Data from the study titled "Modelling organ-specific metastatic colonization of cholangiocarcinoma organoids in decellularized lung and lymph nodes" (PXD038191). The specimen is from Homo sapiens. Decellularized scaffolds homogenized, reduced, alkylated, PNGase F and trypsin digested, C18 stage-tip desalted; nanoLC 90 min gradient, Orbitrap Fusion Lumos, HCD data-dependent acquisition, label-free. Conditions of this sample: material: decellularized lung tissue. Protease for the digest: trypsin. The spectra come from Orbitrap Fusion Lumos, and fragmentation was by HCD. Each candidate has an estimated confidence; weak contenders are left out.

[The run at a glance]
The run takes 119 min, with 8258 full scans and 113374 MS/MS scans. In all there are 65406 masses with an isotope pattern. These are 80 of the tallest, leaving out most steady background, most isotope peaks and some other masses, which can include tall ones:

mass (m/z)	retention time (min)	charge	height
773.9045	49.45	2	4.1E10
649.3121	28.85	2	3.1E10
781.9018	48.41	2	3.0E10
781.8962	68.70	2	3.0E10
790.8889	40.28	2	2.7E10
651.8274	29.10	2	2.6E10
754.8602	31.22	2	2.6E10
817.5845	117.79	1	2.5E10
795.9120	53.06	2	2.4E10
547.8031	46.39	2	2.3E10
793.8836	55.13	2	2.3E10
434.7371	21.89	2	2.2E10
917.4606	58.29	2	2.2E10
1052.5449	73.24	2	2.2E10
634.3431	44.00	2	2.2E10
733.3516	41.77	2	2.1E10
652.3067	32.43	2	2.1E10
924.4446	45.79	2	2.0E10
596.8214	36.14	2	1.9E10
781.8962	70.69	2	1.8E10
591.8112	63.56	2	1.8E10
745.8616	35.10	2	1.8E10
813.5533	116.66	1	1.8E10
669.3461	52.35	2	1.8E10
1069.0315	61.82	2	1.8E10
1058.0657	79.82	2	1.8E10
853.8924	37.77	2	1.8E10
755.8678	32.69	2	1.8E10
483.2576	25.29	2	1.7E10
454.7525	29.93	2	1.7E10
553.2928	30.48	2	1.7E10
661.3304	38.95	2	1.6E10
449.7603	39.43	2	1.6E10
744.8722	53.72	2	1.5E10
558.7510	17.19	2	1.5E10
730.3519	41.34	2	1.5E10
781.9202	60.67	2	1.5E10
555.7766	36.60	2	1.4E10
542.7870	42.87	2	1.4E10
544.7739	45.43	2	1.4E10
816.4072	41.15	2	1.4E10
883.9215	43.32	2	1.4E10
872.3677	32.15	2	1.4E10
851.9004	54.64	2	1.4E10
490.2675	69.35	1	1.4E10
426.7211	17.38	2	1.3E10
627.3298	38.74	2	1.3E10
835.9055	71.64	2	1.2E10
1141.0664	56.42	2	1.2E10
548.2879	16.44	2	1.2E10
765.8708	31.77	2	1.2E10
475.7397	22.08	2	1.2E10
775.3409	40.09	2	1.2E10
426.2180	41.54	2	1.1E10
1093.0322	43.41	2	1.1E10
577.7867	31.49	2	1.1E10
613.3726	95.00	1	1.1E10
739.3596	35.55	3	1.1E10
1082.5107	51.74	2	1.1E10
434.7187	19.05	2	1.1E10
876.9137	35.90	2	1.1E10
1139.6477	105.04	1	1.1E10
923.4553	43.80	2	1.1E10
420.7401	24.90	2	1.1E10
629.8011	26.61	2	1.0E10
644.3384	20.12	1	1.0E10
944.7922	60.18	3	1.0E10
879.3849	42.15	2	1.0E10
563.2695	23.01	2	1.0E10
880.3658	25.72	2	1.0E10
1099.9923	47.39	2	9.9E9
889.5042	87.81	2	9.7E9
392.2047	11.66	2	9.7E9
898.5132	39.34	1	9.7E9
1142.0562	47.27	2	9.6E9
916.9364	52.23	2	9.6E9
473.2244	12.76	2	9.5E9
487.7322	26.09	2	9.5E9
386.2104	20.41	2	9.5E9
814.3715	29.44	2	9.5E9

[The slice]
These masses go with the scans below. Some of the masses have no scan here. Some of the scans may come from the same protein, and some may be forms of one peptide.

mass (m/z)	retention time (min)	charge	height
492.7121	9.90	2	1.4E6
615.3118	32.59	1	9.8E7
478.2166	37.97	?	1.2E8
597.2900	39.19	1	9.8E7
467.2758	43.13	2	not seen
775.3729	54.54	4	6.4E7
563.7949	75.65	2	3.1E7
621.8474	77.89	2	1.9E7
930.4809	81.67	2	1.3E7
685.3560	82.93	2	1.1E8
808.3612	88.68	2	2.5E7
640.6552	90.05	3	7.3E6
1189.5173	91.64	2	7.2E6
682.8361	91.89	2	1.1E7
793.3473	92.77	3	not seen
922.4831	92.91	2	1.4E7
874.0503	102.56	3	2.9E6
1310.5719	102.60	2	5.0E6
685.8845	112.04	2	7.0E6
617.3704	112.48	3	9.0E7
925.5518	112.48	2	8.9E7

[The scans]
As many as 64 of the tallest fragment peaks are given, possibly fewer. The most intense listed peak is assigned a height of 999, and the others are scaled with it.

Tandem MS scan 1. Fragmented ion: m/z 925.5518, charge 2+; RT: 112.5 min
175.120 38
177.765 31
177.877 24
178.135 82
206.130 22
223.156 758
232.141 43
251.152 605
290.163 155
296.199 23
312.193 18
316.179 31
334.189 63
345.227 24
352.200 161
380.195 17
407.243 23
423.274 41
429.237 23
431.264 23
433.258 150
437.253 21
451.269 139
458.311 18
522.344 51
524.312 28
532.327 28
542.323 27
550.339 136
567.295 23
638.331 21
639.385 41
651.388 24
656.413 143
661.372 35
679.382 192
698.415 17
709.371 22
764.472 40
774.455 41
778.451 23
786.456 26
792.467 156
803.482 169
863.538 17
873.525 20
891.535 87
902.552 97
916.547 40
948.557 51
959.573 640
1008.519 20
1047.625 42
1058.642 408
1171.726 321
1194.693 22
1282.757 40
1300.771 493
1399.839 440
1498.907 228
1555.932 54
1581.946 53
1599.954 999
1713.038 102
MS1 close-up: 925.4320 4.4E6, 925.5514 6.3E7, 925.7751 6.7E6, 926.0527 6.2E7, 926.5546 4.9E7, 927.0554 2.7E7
Ion assignments:
y1 175.12
y2 232.14
y3 345.23
y4 458.31
y6 656.41
y7 803.48
y8 902.55
y9 959.57
y10 1058.64
y11 1171.73
y12 1300.77
y13 1399.84
y14 1498.91
y15 1599.95
y16 1713.04
b2 251.15
b3 352.20
b4 451.27
b5 550.34
b6 679.38
b7 792.47
b8 891.54
b9 948.56
b10 1047.63
b10++ 524.31
b11 1194.69
y6-NH3 639.39
y7-NH3 786.46
y12-H2O 1282.76
y15-H2O 1581.95
b3-H2O 334.19
b4-H2O 433.26
b5-H2O 532.33
b6-H2O 661.37
b7-H2O 774.46
b8-H2O 873.53
a2 223.16
a4 423.27
a5 522.34
a6 651.39
a7 764.47
a8 863.54
p-H2O++ 916.55
PTL internal 312.19
TVVE internal 429.24
Peptide candidates:
1. HITVVELVGVFPTLIGR (0.99)
Source protein: Sushi repeat-containing protein SRPX (SRPX, P78539)

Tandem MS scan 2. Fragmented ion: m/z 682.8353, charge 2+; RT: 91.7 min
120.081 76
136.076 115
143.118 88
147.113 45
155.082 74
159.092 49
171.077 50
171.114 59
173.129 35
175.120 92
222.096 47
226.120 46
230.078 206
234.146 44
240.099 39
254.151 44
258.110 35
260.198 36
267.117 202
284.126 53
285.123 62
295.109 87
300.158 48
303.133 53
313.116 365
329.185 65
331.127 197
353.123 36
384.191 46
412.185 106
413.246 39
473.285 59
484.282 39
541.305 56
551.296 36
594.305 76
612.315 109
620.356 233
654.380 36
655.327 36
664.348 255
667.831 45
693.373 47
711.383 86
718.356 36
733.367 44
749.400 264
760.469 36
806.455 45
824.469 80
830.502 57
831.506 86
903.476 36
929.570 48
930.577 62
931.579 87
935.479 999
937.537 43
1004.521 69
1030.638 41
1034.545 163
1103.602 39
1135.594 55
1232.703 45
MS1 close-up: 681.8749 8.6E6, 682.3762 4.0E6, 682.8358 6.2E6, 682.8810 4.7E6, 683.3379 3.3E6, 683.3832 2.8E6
Ion assignments:
y1 175.12
y4 473.29
y5 620.36
y6 749.40
y7 935.48
y8 1034.55
y9 1135.59
b2 230.08
b3 331.13
b3-H2O 313.12
b4-H2O 412.19
a3 303.13
imm. F 120.08
imm. W 159.09
Peptide candidates:
1. N(+0.98)NTVWEFANIR (0.65)
2. NN(+0.98)TVWEFANIR (0.35)
Source protein: Olfactomedin-like protein 1 (OLFML1, Q6UWY5)

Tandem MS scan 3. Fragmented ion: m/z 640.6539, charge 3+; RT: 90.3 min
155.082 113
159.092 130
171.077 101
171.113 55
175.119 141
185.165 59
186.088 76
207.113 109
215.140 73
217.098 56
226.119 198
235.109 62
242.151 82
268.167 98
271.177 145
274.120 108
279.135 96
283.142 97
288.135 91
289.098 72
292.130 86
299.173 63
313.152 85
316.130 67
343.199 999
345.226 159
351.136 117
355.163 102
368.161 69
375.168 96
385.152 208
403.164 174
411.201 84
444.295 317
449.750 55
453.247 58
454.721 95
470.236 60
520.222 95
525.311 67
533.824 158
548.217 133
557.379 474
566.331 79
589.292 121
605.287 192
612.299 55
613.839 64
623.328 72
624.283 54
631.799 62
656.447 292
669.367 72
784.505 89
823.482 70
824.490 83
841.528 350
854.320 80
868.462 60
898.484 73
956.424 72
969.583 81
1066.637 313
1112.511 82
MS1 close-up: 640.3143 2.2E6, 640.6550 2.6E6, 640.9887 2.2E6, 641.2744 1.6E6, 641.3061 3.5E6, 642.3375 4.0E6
Ion assignments:
y1 175.12
y3 345.23
y4 444.30
y5 557.38
y6 656.45
y7 784.51
y8 841.53
y9 969.58
y10 1066.64
y10++ 533.82
y11++ 613.84
b3 316.13
b4 403.16
b7 854.32
y10-NH3++ 525.31
b4-H2O 385.15
b5-H2O 548.22
a3 288.14
a4 375.17
VA internal 171.11
QG internal 186.09
FS-CO internal 207.11
FS-H2O internal 217.10
PQ internal 226.12
FS internal 235.11
PQG internal 283.14
QC(+57.02) internal 289.10
YQ internal 292.13
PQGQ internal 411.20
Peptide candidates:
1. (-17.03)-QGFSYQC(+57.02)PQGQVIVAVR (0.99)
Source protein: Dermatopontin (DPT, Q07507)

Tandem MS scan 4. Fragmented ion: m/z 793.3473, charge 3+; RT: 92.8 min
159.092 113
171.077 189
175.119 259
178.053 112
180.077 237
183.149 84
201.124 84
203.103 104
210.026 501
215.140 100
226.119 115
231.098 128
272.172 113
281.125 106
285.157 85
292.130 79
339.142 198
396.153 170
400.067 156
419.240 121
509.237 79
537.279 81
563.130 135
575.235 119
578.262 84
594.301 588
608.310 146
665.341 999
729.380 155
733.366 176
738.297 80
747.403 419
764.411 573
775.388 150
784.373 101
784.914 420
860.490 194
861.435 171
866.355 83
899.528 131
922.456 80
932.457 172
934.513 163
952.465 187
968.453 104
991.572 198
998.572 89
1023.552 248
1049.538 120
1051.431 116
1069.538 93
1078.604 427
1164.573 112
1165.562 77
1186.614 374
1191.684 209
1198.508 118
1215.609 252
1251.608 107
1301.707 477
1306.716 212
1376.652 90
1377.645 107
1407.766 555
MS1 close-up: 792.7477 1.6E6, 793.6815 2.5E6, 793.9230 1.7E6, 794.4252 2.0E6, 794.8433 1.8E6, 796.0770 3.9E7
Ion assignments:
y1 175.12
y4 537.28
y5 594.30
y6 665.34
y7 764.41
y9 934.51
y10 1049.54
y11 1164.57
y12 1251.61
b5 575.24
b6 738.30
b7 866.36
imm. W 159.09
Peptide candidates:
1. AGMEWYQTC(+57.02)SN(+0.98)N(+0.98)GLVAGFQSR (0.99)
Source protein: Dermatopontin (DPT, Q07507)

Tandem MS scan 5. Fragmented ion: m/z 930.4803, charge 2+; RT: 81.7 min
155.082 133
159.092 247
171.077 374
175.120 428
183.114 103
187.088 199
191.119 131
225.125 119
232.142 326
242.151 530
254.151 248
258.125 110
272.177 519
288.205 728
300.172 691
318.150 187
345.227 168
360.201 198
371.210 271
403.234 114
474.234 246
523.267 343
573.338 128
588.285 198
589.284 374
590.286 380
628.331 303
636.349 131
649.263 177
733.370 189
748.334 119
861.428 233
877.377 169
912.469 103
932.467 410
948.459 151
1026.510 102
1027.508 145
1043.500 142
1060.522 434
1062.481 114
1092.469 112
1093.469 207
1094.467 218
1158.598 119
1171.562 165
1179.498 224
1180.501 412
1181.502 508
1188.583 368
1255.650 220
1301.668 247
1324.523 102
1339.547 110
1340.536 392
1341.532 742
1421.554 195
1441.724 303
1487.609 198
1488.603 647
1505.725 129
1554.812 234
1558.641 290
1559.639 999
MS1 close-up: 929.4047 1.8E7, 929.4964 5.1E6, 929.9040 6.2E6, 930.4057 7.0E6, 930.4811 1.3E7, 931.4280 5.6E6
Ion assignments:
y1 175.12
y2 288.21
y3 403.23
y5 573.34
y6 733.37
y7 861.43
y8 932.47
y9 1060.52
y10 1188.58
y11 1301.67
y13 1505.73
b2 242.15
y9-NH3 1043.50
y10-NH3 1171.56
y13-CH4SO 1441.72
y14-CH4SO 1554.81
b2-NH3 225.13
LGM(+15.99) internal 318.15
Peptide candidates:
1. LQLGM(+15.99)LQQAQC(+57.02)GLDLR (0.99)
Source protein: Sushi repeat-containing protein SRPX (SRPX, P78539)

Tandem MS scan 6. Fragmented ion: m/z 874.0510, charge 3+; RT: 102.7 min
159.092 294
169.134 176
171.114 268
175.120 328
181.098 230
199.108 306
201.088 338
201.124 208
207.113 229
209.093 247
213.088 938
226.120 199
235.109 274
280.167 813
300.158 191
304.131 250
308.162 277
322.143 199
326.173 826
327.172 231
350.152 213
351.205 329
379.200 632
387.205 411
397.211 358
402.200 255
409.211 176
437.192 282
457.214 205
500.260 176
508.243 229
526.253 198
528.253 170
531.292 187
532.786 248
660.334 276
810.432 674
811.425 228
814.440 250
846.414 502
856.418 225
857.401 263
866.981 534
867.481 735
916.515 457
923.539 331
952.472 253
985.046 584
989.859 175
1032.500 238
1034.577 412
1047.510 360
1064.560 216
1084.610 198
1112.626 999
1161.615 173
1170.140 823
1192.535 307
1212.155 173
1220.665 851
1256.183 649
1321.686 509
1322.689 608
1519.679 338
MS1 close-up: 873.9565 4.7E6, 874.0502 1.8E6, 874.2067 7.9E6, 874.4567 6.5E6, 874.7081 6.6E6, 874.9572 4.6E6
Ion assignments:
y1 175.12
y4 531.29
y5 660.33
y6 846.41
y7 1032.50
y8 1192.54
y11 1519.68
y7-NH3++ 508.24
imm. W 159.09
Peptide candidates:
1. C(+57.02)MPTPQSLGEPTEC(+57.02)WWEEINR (0.90)
Source protein: Dermatopontin (DPT, Q07507)

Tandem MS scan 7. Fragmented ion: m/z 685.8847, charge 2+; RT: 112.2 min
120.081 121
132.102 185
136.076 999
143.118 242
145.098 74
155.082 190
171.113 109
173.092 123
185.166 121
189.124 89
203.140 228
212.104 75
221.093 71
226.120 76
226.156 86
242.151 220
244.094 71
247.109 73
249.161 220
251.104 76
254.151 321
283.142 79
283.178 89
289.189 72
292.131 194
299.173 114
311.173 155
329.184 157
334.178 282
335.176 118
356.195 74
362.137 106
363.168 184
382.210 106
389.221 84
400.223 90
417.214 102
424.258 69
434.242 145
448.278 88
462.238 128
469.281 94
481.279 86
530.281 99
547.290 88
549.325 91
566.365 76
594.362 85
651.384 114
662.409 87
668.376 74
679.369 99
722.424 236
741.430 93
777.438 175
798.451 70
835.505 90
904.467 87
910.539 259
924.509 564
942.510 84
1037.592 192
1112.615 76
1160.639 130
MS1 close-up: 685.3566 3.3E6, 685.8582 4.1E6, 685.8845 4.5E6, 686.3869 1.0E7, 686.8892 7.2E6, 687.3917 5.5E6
Ion assignments:
y4 448.28
y5 549.33
y6 662.41
y7 777.44
y7++ 389.22
y8 924.51
y9 1037.59
b2 171.11
b3 334.18
a2 143.12
imm. F 120.08
imm. Y 136.08
Peptide candidates:
1. GLYIFN(+0.98)LTSLTK (0.99)
Source protein: Bone morphogenetic protein 3 (BMP3, P12645)

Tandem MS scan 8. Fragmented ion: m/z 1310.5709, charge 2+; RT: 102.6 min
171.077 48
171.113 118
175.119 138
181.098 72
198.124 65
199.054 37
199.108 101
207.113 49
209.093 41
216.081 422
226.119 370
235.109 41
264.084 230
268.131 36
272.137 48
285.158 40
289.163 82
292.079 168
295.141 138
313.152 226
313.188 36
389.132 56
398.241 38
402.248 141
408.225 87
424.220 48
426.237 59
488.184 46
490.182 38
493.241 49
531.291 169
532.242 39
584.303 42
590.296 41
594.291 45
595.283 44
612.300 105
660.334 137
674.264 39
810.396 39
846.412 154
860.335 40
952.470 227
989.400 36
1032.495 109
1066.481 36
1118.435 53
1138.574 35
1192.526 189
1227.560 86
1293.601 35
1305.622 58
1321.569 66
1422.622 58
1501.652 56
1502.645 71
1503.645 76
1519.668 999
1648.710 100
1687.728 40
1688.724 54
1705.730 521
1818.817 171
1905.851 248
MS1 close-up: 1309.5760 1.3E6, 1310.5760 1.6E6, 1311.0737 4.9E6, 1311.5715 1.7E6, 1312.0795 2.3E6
The same neutral mass as scan 6, in a different charge state and at about the same time. The peaks in common include that scan's y1, y4, y5, y6, y7, y8 and y11.
Ion assignments:
y1 175.12
y2 289.16
y3 402.25
y4 531.29
y5 660.33
y6 846.41
y7 1032.50
y8 1192.53
y9 1321.57
y10 1422.62
y11 1519.67
y12 1648.71
y13 1705.73
y14 1818.82
y15 1905.85
b2 292.08
b3 389.13
b4 490.18
y2-NH3 272.14
y11-H2O 1501.65
y11-NH3 1502.65
y13-H2O 1687.73
a2 264.08
LG internal 171.11
PT-H2O internal 181.10
PQ-CO internal 198.12
PT internal 199.11
PQ internal 226.12
PQS-H2O internal 295.14
PQS internal 313.15
PTPQ internal 424.22
PQSL internal 426.24
PTEC(+57.02) internal 488.18
PQSLGE internal 612.30
PTEC(+57.02)W internal 674.26
y11-NH3 iso1 1503.65
y13-H2O iso1 1688.72
Peptide candidates:
1. C(+57.02)MPTPQSLGEPTEC(+57.02)WWEEINR (0.99)
Source protein: Dermatopontin (DPT, Q07507)

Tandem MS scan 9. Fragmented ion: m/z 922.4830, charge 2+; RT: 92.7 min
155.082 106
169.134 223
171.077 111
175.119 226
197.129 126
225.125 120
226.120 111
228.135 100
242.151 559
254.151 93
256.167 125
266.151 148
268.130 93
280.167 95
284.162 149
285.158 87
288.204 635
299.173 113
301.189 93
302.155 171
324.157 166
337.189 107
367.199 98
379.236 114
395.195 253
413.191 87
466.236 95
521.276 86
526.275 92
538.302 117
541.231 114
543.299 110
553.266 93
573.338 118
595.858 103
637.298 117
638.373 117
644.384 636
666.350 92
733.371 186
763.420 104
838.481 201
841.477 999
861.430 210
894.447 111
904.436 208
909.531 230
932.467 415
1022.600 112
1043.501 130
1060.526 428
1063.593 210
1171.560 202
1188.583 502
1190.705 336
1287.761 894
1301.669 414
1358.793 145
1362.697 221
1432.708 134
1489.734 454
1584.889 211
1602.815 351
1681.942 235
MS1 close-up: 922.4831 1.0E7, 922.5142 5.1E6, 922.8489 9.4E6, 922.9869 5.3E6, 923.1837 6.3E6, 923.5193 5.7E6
Against scan 5, the neutral mass is about 15.99 Da lighter. The peaks in common include that scan's y2, y5, y6, y7, y8, y9, y10 and y11. Shifted by that mass: that scan's y13 to 1489.73.
Ion assignments:
y1 175.12
y2 288.20
y5 573.34
y6 733.37
y7 861.43
y8 932.47
y9 1060.53
y10 1188.58
y11 1301.67
y12 1432.71
y13 1489.73
y14 1602.82
b2 242.15
b5 543.30
y9-NH3 1043.50
y10-NH3 1171.56
b2-NH3 225.13
b5-NH3 526.28
b6-H2O 638.37
QLG internal 299.17
LGM internal 302.16
Peptide candidates:
1. LQLGMLQQAQC(+57.02)GLDLR (0.99)
Source protein: Sushi repeat-containing protein SRPX (SRPX, P78539)
Probable co-eluting peptide: EGTPVSIVVTTPPEAPPALGTLHVVQR [z=3] - y8 909.53, y11 1190.71, y12 1287.76, y13 1358.79, y15 1584.89, y16 1681.94

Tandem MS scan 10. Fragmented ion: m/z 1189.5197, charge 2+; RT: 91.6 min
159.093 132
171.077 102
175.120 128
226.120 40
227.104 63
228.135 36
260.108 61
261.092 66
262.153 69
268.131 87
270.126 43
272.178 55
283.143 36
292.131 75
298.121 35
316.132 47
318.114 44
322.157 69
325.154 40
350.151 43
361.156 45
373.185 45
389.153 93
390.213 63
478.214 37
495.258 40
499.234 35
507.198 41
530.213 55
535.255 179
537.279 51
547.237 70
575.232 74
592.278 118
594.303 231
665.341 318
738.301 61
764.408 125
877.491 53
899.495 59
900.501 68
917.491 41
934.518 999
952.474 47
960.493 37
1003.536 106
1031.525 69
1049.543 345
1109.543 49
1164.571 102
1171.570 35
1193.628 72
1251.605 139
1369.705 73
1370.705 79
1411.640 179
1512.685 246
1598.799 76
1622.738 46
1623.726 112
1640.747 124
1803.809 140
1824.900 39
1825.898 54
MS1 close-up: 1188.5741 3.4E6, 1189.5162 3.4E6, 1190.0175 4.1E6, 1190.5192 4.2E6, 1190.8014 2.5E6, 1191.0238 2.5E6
Same neutral mass as scan 4, in a different charge state. Recurring here: scan 4's y4, y5, y6, y7, y9, y10, y11 and y12.
Ion assignments:
y1 175.12
y2 262.15
y3 390.21
y4 537.28
y5 594.30
y6 665.34
y7 764.41
y8 877.49
y9 934.52
y10 1049.54
y11 1164.57
y12 1251.61
y13 1411.64
y14 1512.69
y15 1640.75
y16 1803.81
b3 260.11
b4 389.15
b5 575.23
b6 738.30
y3-NH3 373.19
y9-NH3 917.49
y10-H2O 1031.53
y15-H2O 1622.74
y15-NH3 1623.73
a4 361.16
a5 547.24
VAG internal 228.14
ME internal 261.09
YQ internal 292.13
EW-H2O internal 298.12
EW internal 316.13
GME internal 318.11
WY-CO internal 322.16
WY internal 350.15
WYQ internal 478.21
imm. W 159.09
Peptide candidates:
1. AGMEWYQTC(+57.02)SN(+0.98)N(+0.98)GLVAGFQSR (0.99)
Source protein: Dermatopontin (DPT, Q07507)

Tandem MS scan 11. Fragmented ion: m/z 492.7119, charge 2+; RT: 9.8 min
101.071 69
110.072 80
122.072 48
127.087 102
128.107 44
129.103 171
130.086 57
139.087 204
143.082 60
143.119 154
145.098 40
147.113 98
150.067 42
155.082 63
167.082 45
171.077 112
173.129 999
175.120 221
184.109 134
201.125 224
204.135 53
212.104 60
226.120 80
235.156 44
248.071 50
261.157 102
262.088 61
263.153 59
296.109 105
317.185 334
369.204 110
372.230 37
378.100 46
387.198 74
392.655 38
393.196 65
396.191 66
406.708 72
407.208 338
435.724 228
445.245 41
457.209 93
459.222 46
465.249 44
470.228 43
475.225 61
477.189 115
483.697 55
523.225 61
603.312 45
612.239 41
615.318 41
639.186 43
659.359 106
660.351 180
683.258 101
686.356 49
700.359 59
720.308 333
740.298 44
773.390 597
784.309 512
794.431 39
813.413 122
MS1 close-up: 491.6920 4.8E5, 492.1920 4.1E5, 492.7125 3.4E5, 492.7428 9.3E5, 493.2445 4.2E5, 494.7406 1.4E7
Ion assignments:
y1 147.11
y2 261.16
y4 523.23
y5 683.26
y6 784.31
y6++ 392.66
b2 201.13
y1-H2O 129.10
y1-NH3 130.09
y4-CH4SO 459.22
y6-CH4SO 720.31
a2 173.13
p-H2O++ 483.70
Peptide candidates:
1. TVTC(+57.02)M(+15.99)DNK (0.99)
Source protein: Sushi repeat-containing protein SRPX (SRPX, P78539)

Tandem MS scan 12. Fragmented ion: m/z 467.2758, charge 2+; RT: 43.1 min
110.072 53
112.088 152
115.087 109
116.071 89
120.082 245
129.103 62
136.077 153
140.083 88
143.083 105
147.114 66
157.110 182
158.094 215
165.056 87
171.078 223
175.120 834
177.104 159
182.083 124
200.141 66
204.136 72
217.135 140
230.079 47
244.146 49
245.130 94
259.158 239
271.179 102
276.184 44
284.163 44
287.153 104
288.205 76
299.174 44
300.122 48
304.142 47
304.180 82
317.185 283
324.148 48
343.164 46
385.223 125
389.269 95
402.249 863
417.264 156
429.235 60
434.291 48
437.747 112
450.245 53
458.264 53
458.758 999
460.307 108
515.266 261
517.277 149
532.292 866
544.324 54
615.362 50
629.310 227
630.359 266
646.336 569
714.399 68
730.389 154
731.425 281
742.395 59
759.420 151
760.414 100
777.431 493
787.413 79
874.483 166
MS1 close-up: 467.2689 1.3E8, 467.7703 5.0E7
Ion assignments:
y1 175.12
y4 517.28
y5 630.36
y6 777.43
b2 304.18
b3 417.26
b6 759.42
y1-NH3 158.09
y6-NH3 760.41
b2-NH3 287.15
b6-NH3 742.40
a2 276.18
a3 389.27
a6 731.43
p-H2O++ 458.26
p-NH3++ 458.76
imm. R-NH3 112.09
imm. F 120.08
Peptide candidates:
1. RFLQ(+0.98)GRR (0.55)
2. RFLQGR(+0.98)R (0.30)
Source protein: Divergent protein kinase domain 1B (DIPK1B, Q5VUD6)

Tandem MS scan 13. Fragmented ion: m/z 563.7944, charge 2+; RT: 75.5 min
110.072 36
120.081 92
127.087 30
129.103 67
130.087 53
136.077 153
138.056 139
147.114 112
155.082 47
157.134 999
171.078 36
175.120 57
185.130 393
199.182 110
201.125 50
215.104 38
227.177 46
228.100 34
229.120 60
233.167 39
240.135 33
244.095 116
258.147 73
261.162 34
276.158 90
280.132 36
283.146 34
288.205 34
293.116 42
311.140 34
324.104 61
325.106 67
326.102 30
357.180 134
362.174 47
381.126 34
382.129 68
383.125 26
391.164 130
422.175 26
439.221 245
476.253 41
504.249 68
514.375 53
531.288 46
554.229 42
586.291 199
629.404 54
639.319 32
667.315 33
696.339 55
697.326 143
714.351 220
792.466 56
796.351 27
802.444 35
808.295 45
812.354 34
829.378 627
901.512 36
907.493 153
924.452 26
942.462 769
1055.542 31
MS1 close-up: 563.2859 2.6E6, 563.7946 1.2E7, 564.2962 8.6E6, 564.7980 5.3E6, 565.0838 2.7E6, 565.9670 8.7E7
Ion assignments:
y1 147.11
y2 276.16
y3 439.22
y4 586.29
y5 714.35
y6 829.38
y7 942.46
y8 1055.54
b2 185.13
y1-H2O 129.10
y1-NH3 130.09
y2-H2O 258.15
y5-H2O 696.34
y5-NH3 697.33
y6-NH3 812.35
y7-H2O 924.45
a2 157.13
LL-CO internal 199.18
LD-CO internal 201.13
LL internal 227.18
LD internal 229.12
DQ internal 244.10
FY-CO internal 283.15
YE internal 293.12
FY internal 311.14
LDQ internal 357.18
DQF internal 391.16
LDQF internal 504.25
DQFY internal 554.23
imm. F 120.08
imm. Y 136.08
Peptide candidates:
1. ALLDQFYEK (0.99)
Source protein: Sushi repeat-containing protein SRPX (SRPX, P78539)

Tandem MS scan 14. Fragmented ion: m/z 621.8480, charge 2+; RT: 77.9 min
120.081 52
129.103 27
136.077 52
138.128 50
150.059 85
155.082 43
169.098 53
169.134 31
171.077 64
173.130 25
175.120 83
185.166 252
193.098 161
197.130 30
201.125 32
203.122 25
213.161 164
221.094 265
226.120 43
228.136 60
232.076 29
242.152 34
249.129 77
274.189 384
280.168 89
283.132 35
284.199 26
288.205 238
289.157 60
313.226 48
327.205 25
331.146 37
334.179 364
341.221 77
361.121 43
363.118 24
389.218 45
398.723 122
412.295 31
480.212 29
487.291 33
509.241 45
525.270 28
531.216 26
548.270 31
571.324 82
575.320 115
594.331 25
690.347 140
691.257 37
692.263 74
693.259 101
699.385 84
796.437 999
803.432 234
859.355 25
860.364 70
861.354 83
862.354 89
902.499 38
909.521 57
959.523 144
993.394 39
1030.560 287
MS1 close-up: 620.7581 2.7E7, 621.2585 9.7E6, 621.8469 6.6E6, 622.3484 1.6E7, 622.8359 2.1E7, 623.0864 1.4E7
Ion assignments:
y1 175.12
y2 288.21
y5 571.32
y7 699.39
y8 796.44
y8++ 398.72
y9 909.52
b2 221.09
b3 334.18
a2 193.10
PGA internal 226.12
PGAPAD internal 509.24
imm. Y 136.08
Peptide candidates:
1. GYLLPGAPADLR (0.99)
Source protein: Divergent protein kinase domain 1B (DIPK1B, Q5VUD6)
Probable co-eluting peptide: VLAGVLDSVDVR [z=2] - b2 213.16, y2 274.19, b3 284.20, b4 341.22, y3 389.22, y5 575.32, y6 690.35, y7 803.43, y8 902.50, y9 959.52, y10 1030.56

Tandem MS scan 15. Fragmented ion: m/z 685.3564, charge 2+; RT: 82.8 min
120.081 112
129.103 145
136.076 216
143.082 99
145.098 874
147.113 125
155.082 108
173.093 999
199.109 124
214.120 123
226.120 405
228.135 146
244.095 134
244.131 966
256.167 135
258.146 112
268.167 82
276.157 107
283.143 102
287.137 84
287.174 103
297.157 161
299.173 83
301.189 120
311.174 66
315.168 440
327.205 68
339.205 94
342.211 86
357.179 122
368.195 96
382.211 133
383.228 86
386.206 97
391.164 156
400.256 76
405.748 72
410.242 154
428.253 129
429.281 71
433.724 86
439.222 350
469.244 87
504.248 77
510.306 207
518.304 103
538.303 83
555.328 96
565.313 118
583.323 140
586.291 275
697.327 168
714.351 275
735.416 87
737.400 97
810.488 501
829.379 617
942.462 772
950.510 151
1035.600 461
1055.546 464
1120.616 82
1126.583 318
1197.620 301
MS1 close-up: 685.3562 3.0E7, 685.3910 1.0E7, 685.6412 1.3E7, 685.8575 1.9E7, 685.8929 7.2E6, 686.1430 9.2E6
Compared with scan 13, the neutral mass is about 243.12 Da heavier. Shared peaks include that scan's y1, y2, y3, y4, y5, y6, y7 and y8. Shifted by that mass: that scan's b2 to 428.25 (b5 here).
Ion assignments:
y1 147.11
y2 276.16
y3 439.22
y4 586.29
y5 714.35
y6 829.38
y7 942.46
y8 1055.55
y9 1126.58
y10 1197.62
b2 173.09
b3 244.13
b4 315.17
b5 428.25
y1-H2O 129.10
y2-H2O 258.15
y5-NH3 697.33
b2-H2O 155.08
b3-H2O 226.12
b4-H2O 297.16
b5-H2O 410.24
a2 145.10
a4 287.17
a5 400.26
AA internal 143.08
AAA internal 214.12
DQ internal 244.10
AAL internal 256.17
AAAL internal 327.21
LDQ internal 357.18
DQF internal 391.16
LDQF internal 504.25
imm. F 120.08
imm. Y 136.08
Peptide candidates:
1. TAAALLDQFYEK (0.99)
Source protein: Sushi repeat-containing protein SRPX (SRPX, P78539)
Probable co-eluting peptide: AGAGLGGVPGVGGLGVSAGAVVPQPGAGVKPGK [z=4] - y3 301.19, y4 429.28, b8 583.32, b10 737.40, y9 810.49, b13 950.51, y11 1035.60, b15 1120.62

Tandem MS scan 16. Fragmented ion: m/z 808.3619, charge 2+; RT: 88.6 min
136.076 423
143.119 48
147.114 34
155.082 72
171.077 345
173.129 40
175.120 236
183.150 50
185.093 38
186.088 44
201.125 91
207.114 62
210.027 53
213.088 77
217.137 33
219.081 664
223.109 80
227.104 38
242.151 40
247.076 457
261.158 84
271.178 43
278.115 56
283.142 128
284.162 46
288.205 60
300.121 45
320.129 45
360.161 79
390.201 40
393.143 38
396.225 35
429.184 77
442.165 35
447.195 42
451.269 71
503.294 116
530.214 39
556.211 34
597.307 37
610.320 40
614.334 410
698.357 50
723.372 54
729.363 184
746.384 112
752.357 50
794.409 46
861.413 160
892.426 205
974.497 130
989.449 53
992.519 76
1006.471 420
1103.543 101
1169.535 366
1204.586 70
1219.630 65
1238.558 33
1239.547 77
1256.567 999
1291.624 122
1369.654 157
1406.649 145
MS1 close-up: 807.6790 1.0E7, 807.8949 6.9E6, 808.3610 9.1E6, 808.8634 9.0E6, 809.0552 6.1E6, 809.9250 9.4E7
Ion assignments:
y1 175.12
y2 288.21
y3 451.27
y4 614.33
y5 729.36
y6 892.43
y7 1006.47
y8 1169.54
y9 1256.57
y10 1369.65
b2 247.08
b3 360.16
b4 447.20
y2-NH3 271.18
y4-NH3 597.31
y7-NH3 989.45
y9-H2O 1238.56
y9-NH3 1239.55
b4-H2O 429.18
a2 219.08
IS-CO internal 173.13
IS internal 201.13
YN internal 278.12
NYD internal 393.14
YDY internal 442.17
YNYD internal 556.21
imm. Y 136.08
Peptide candidates:
1. DMISYNYDYYIR (0.99)
Source protein: Dermatopontin (DPT, Q07507)

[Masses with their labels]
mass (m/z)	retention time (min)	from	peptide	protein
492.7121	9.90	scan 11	TVTC(+57.02)M(+15.99)DNK	SRPX
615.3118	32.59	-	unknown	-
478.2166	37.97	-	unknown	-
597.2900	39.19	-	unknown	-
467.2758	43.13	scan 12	RFLQ(+0.98)GRR (site uncertain)	DIPK1B
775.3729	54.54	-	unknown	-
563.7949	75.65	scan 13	ALLDQFYEK	SRPX
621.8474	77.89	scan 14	GYLLPGAPADLR	DIPK1B
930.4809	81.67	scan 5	LQLGM(+15.99)LQQAQC(+57.02)GLDLR	SRPX
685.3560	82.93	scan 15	TAAALLDQFYEK	SRPX
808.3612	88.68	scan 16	DMISYNYDYYIR	DPT
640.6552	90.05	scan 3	(-17.03)-QGFSYQC(+57.02)PQGQVIVAVR	DPT
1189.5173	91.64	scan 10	AGMEWYQTC(+57.02)SN(+0.98)N(+0.98)GLVAGFQSR	DPT
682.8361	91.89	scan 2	N(+0.98)NTVWEFANIR (site uncertain)	OLFML1
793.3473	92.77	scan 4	AGMEWYQTC(+57.02)SN(+0.98)N(+0.98)GLVAGFQSR	DPT
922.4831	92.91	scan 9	LQLGMLQQAQC(+57.02)GLDLR	SRPX
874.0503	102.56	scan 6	C(+57.02)MPTPQSLGEPTEC(+57.02)WWEEINR	DPT
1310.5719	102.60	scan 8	C(+57.02)MPTPQSLGEPTEC(+57.02)WWEEINR	DPT
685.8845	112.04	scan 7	GLYIFN(+0.98)LTSLTK	BMP3
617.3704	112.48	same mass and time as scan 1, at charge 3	HITVVELVGVFPTLIGR	SRPX
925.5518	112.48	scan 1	HITVVELVGVFPTLIGR	SRPX

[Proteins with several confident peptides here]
- Scans 1, 5, 9, 11, 13 and 15: 5 peptides of Sushi repeat-containing protein SRPX (SRPX, P78539). These scans cover residues 158-165, 328-339 and 357-389 of its 464 residues.
- Scans 3, 4, 6, 8, 10 and 16: 4 peptides of Dermatopontin (DPT, Q07507). These scans cover residues 44-60, 77-118 and 158-169 of its 201 residues.
- Scans 12 and 14: 2 peptides of Divergent protein kinase domain 1B (DIPK1B, Q5VUD6). These scans cover residues 327-333 and 375-386 of its 431 residues.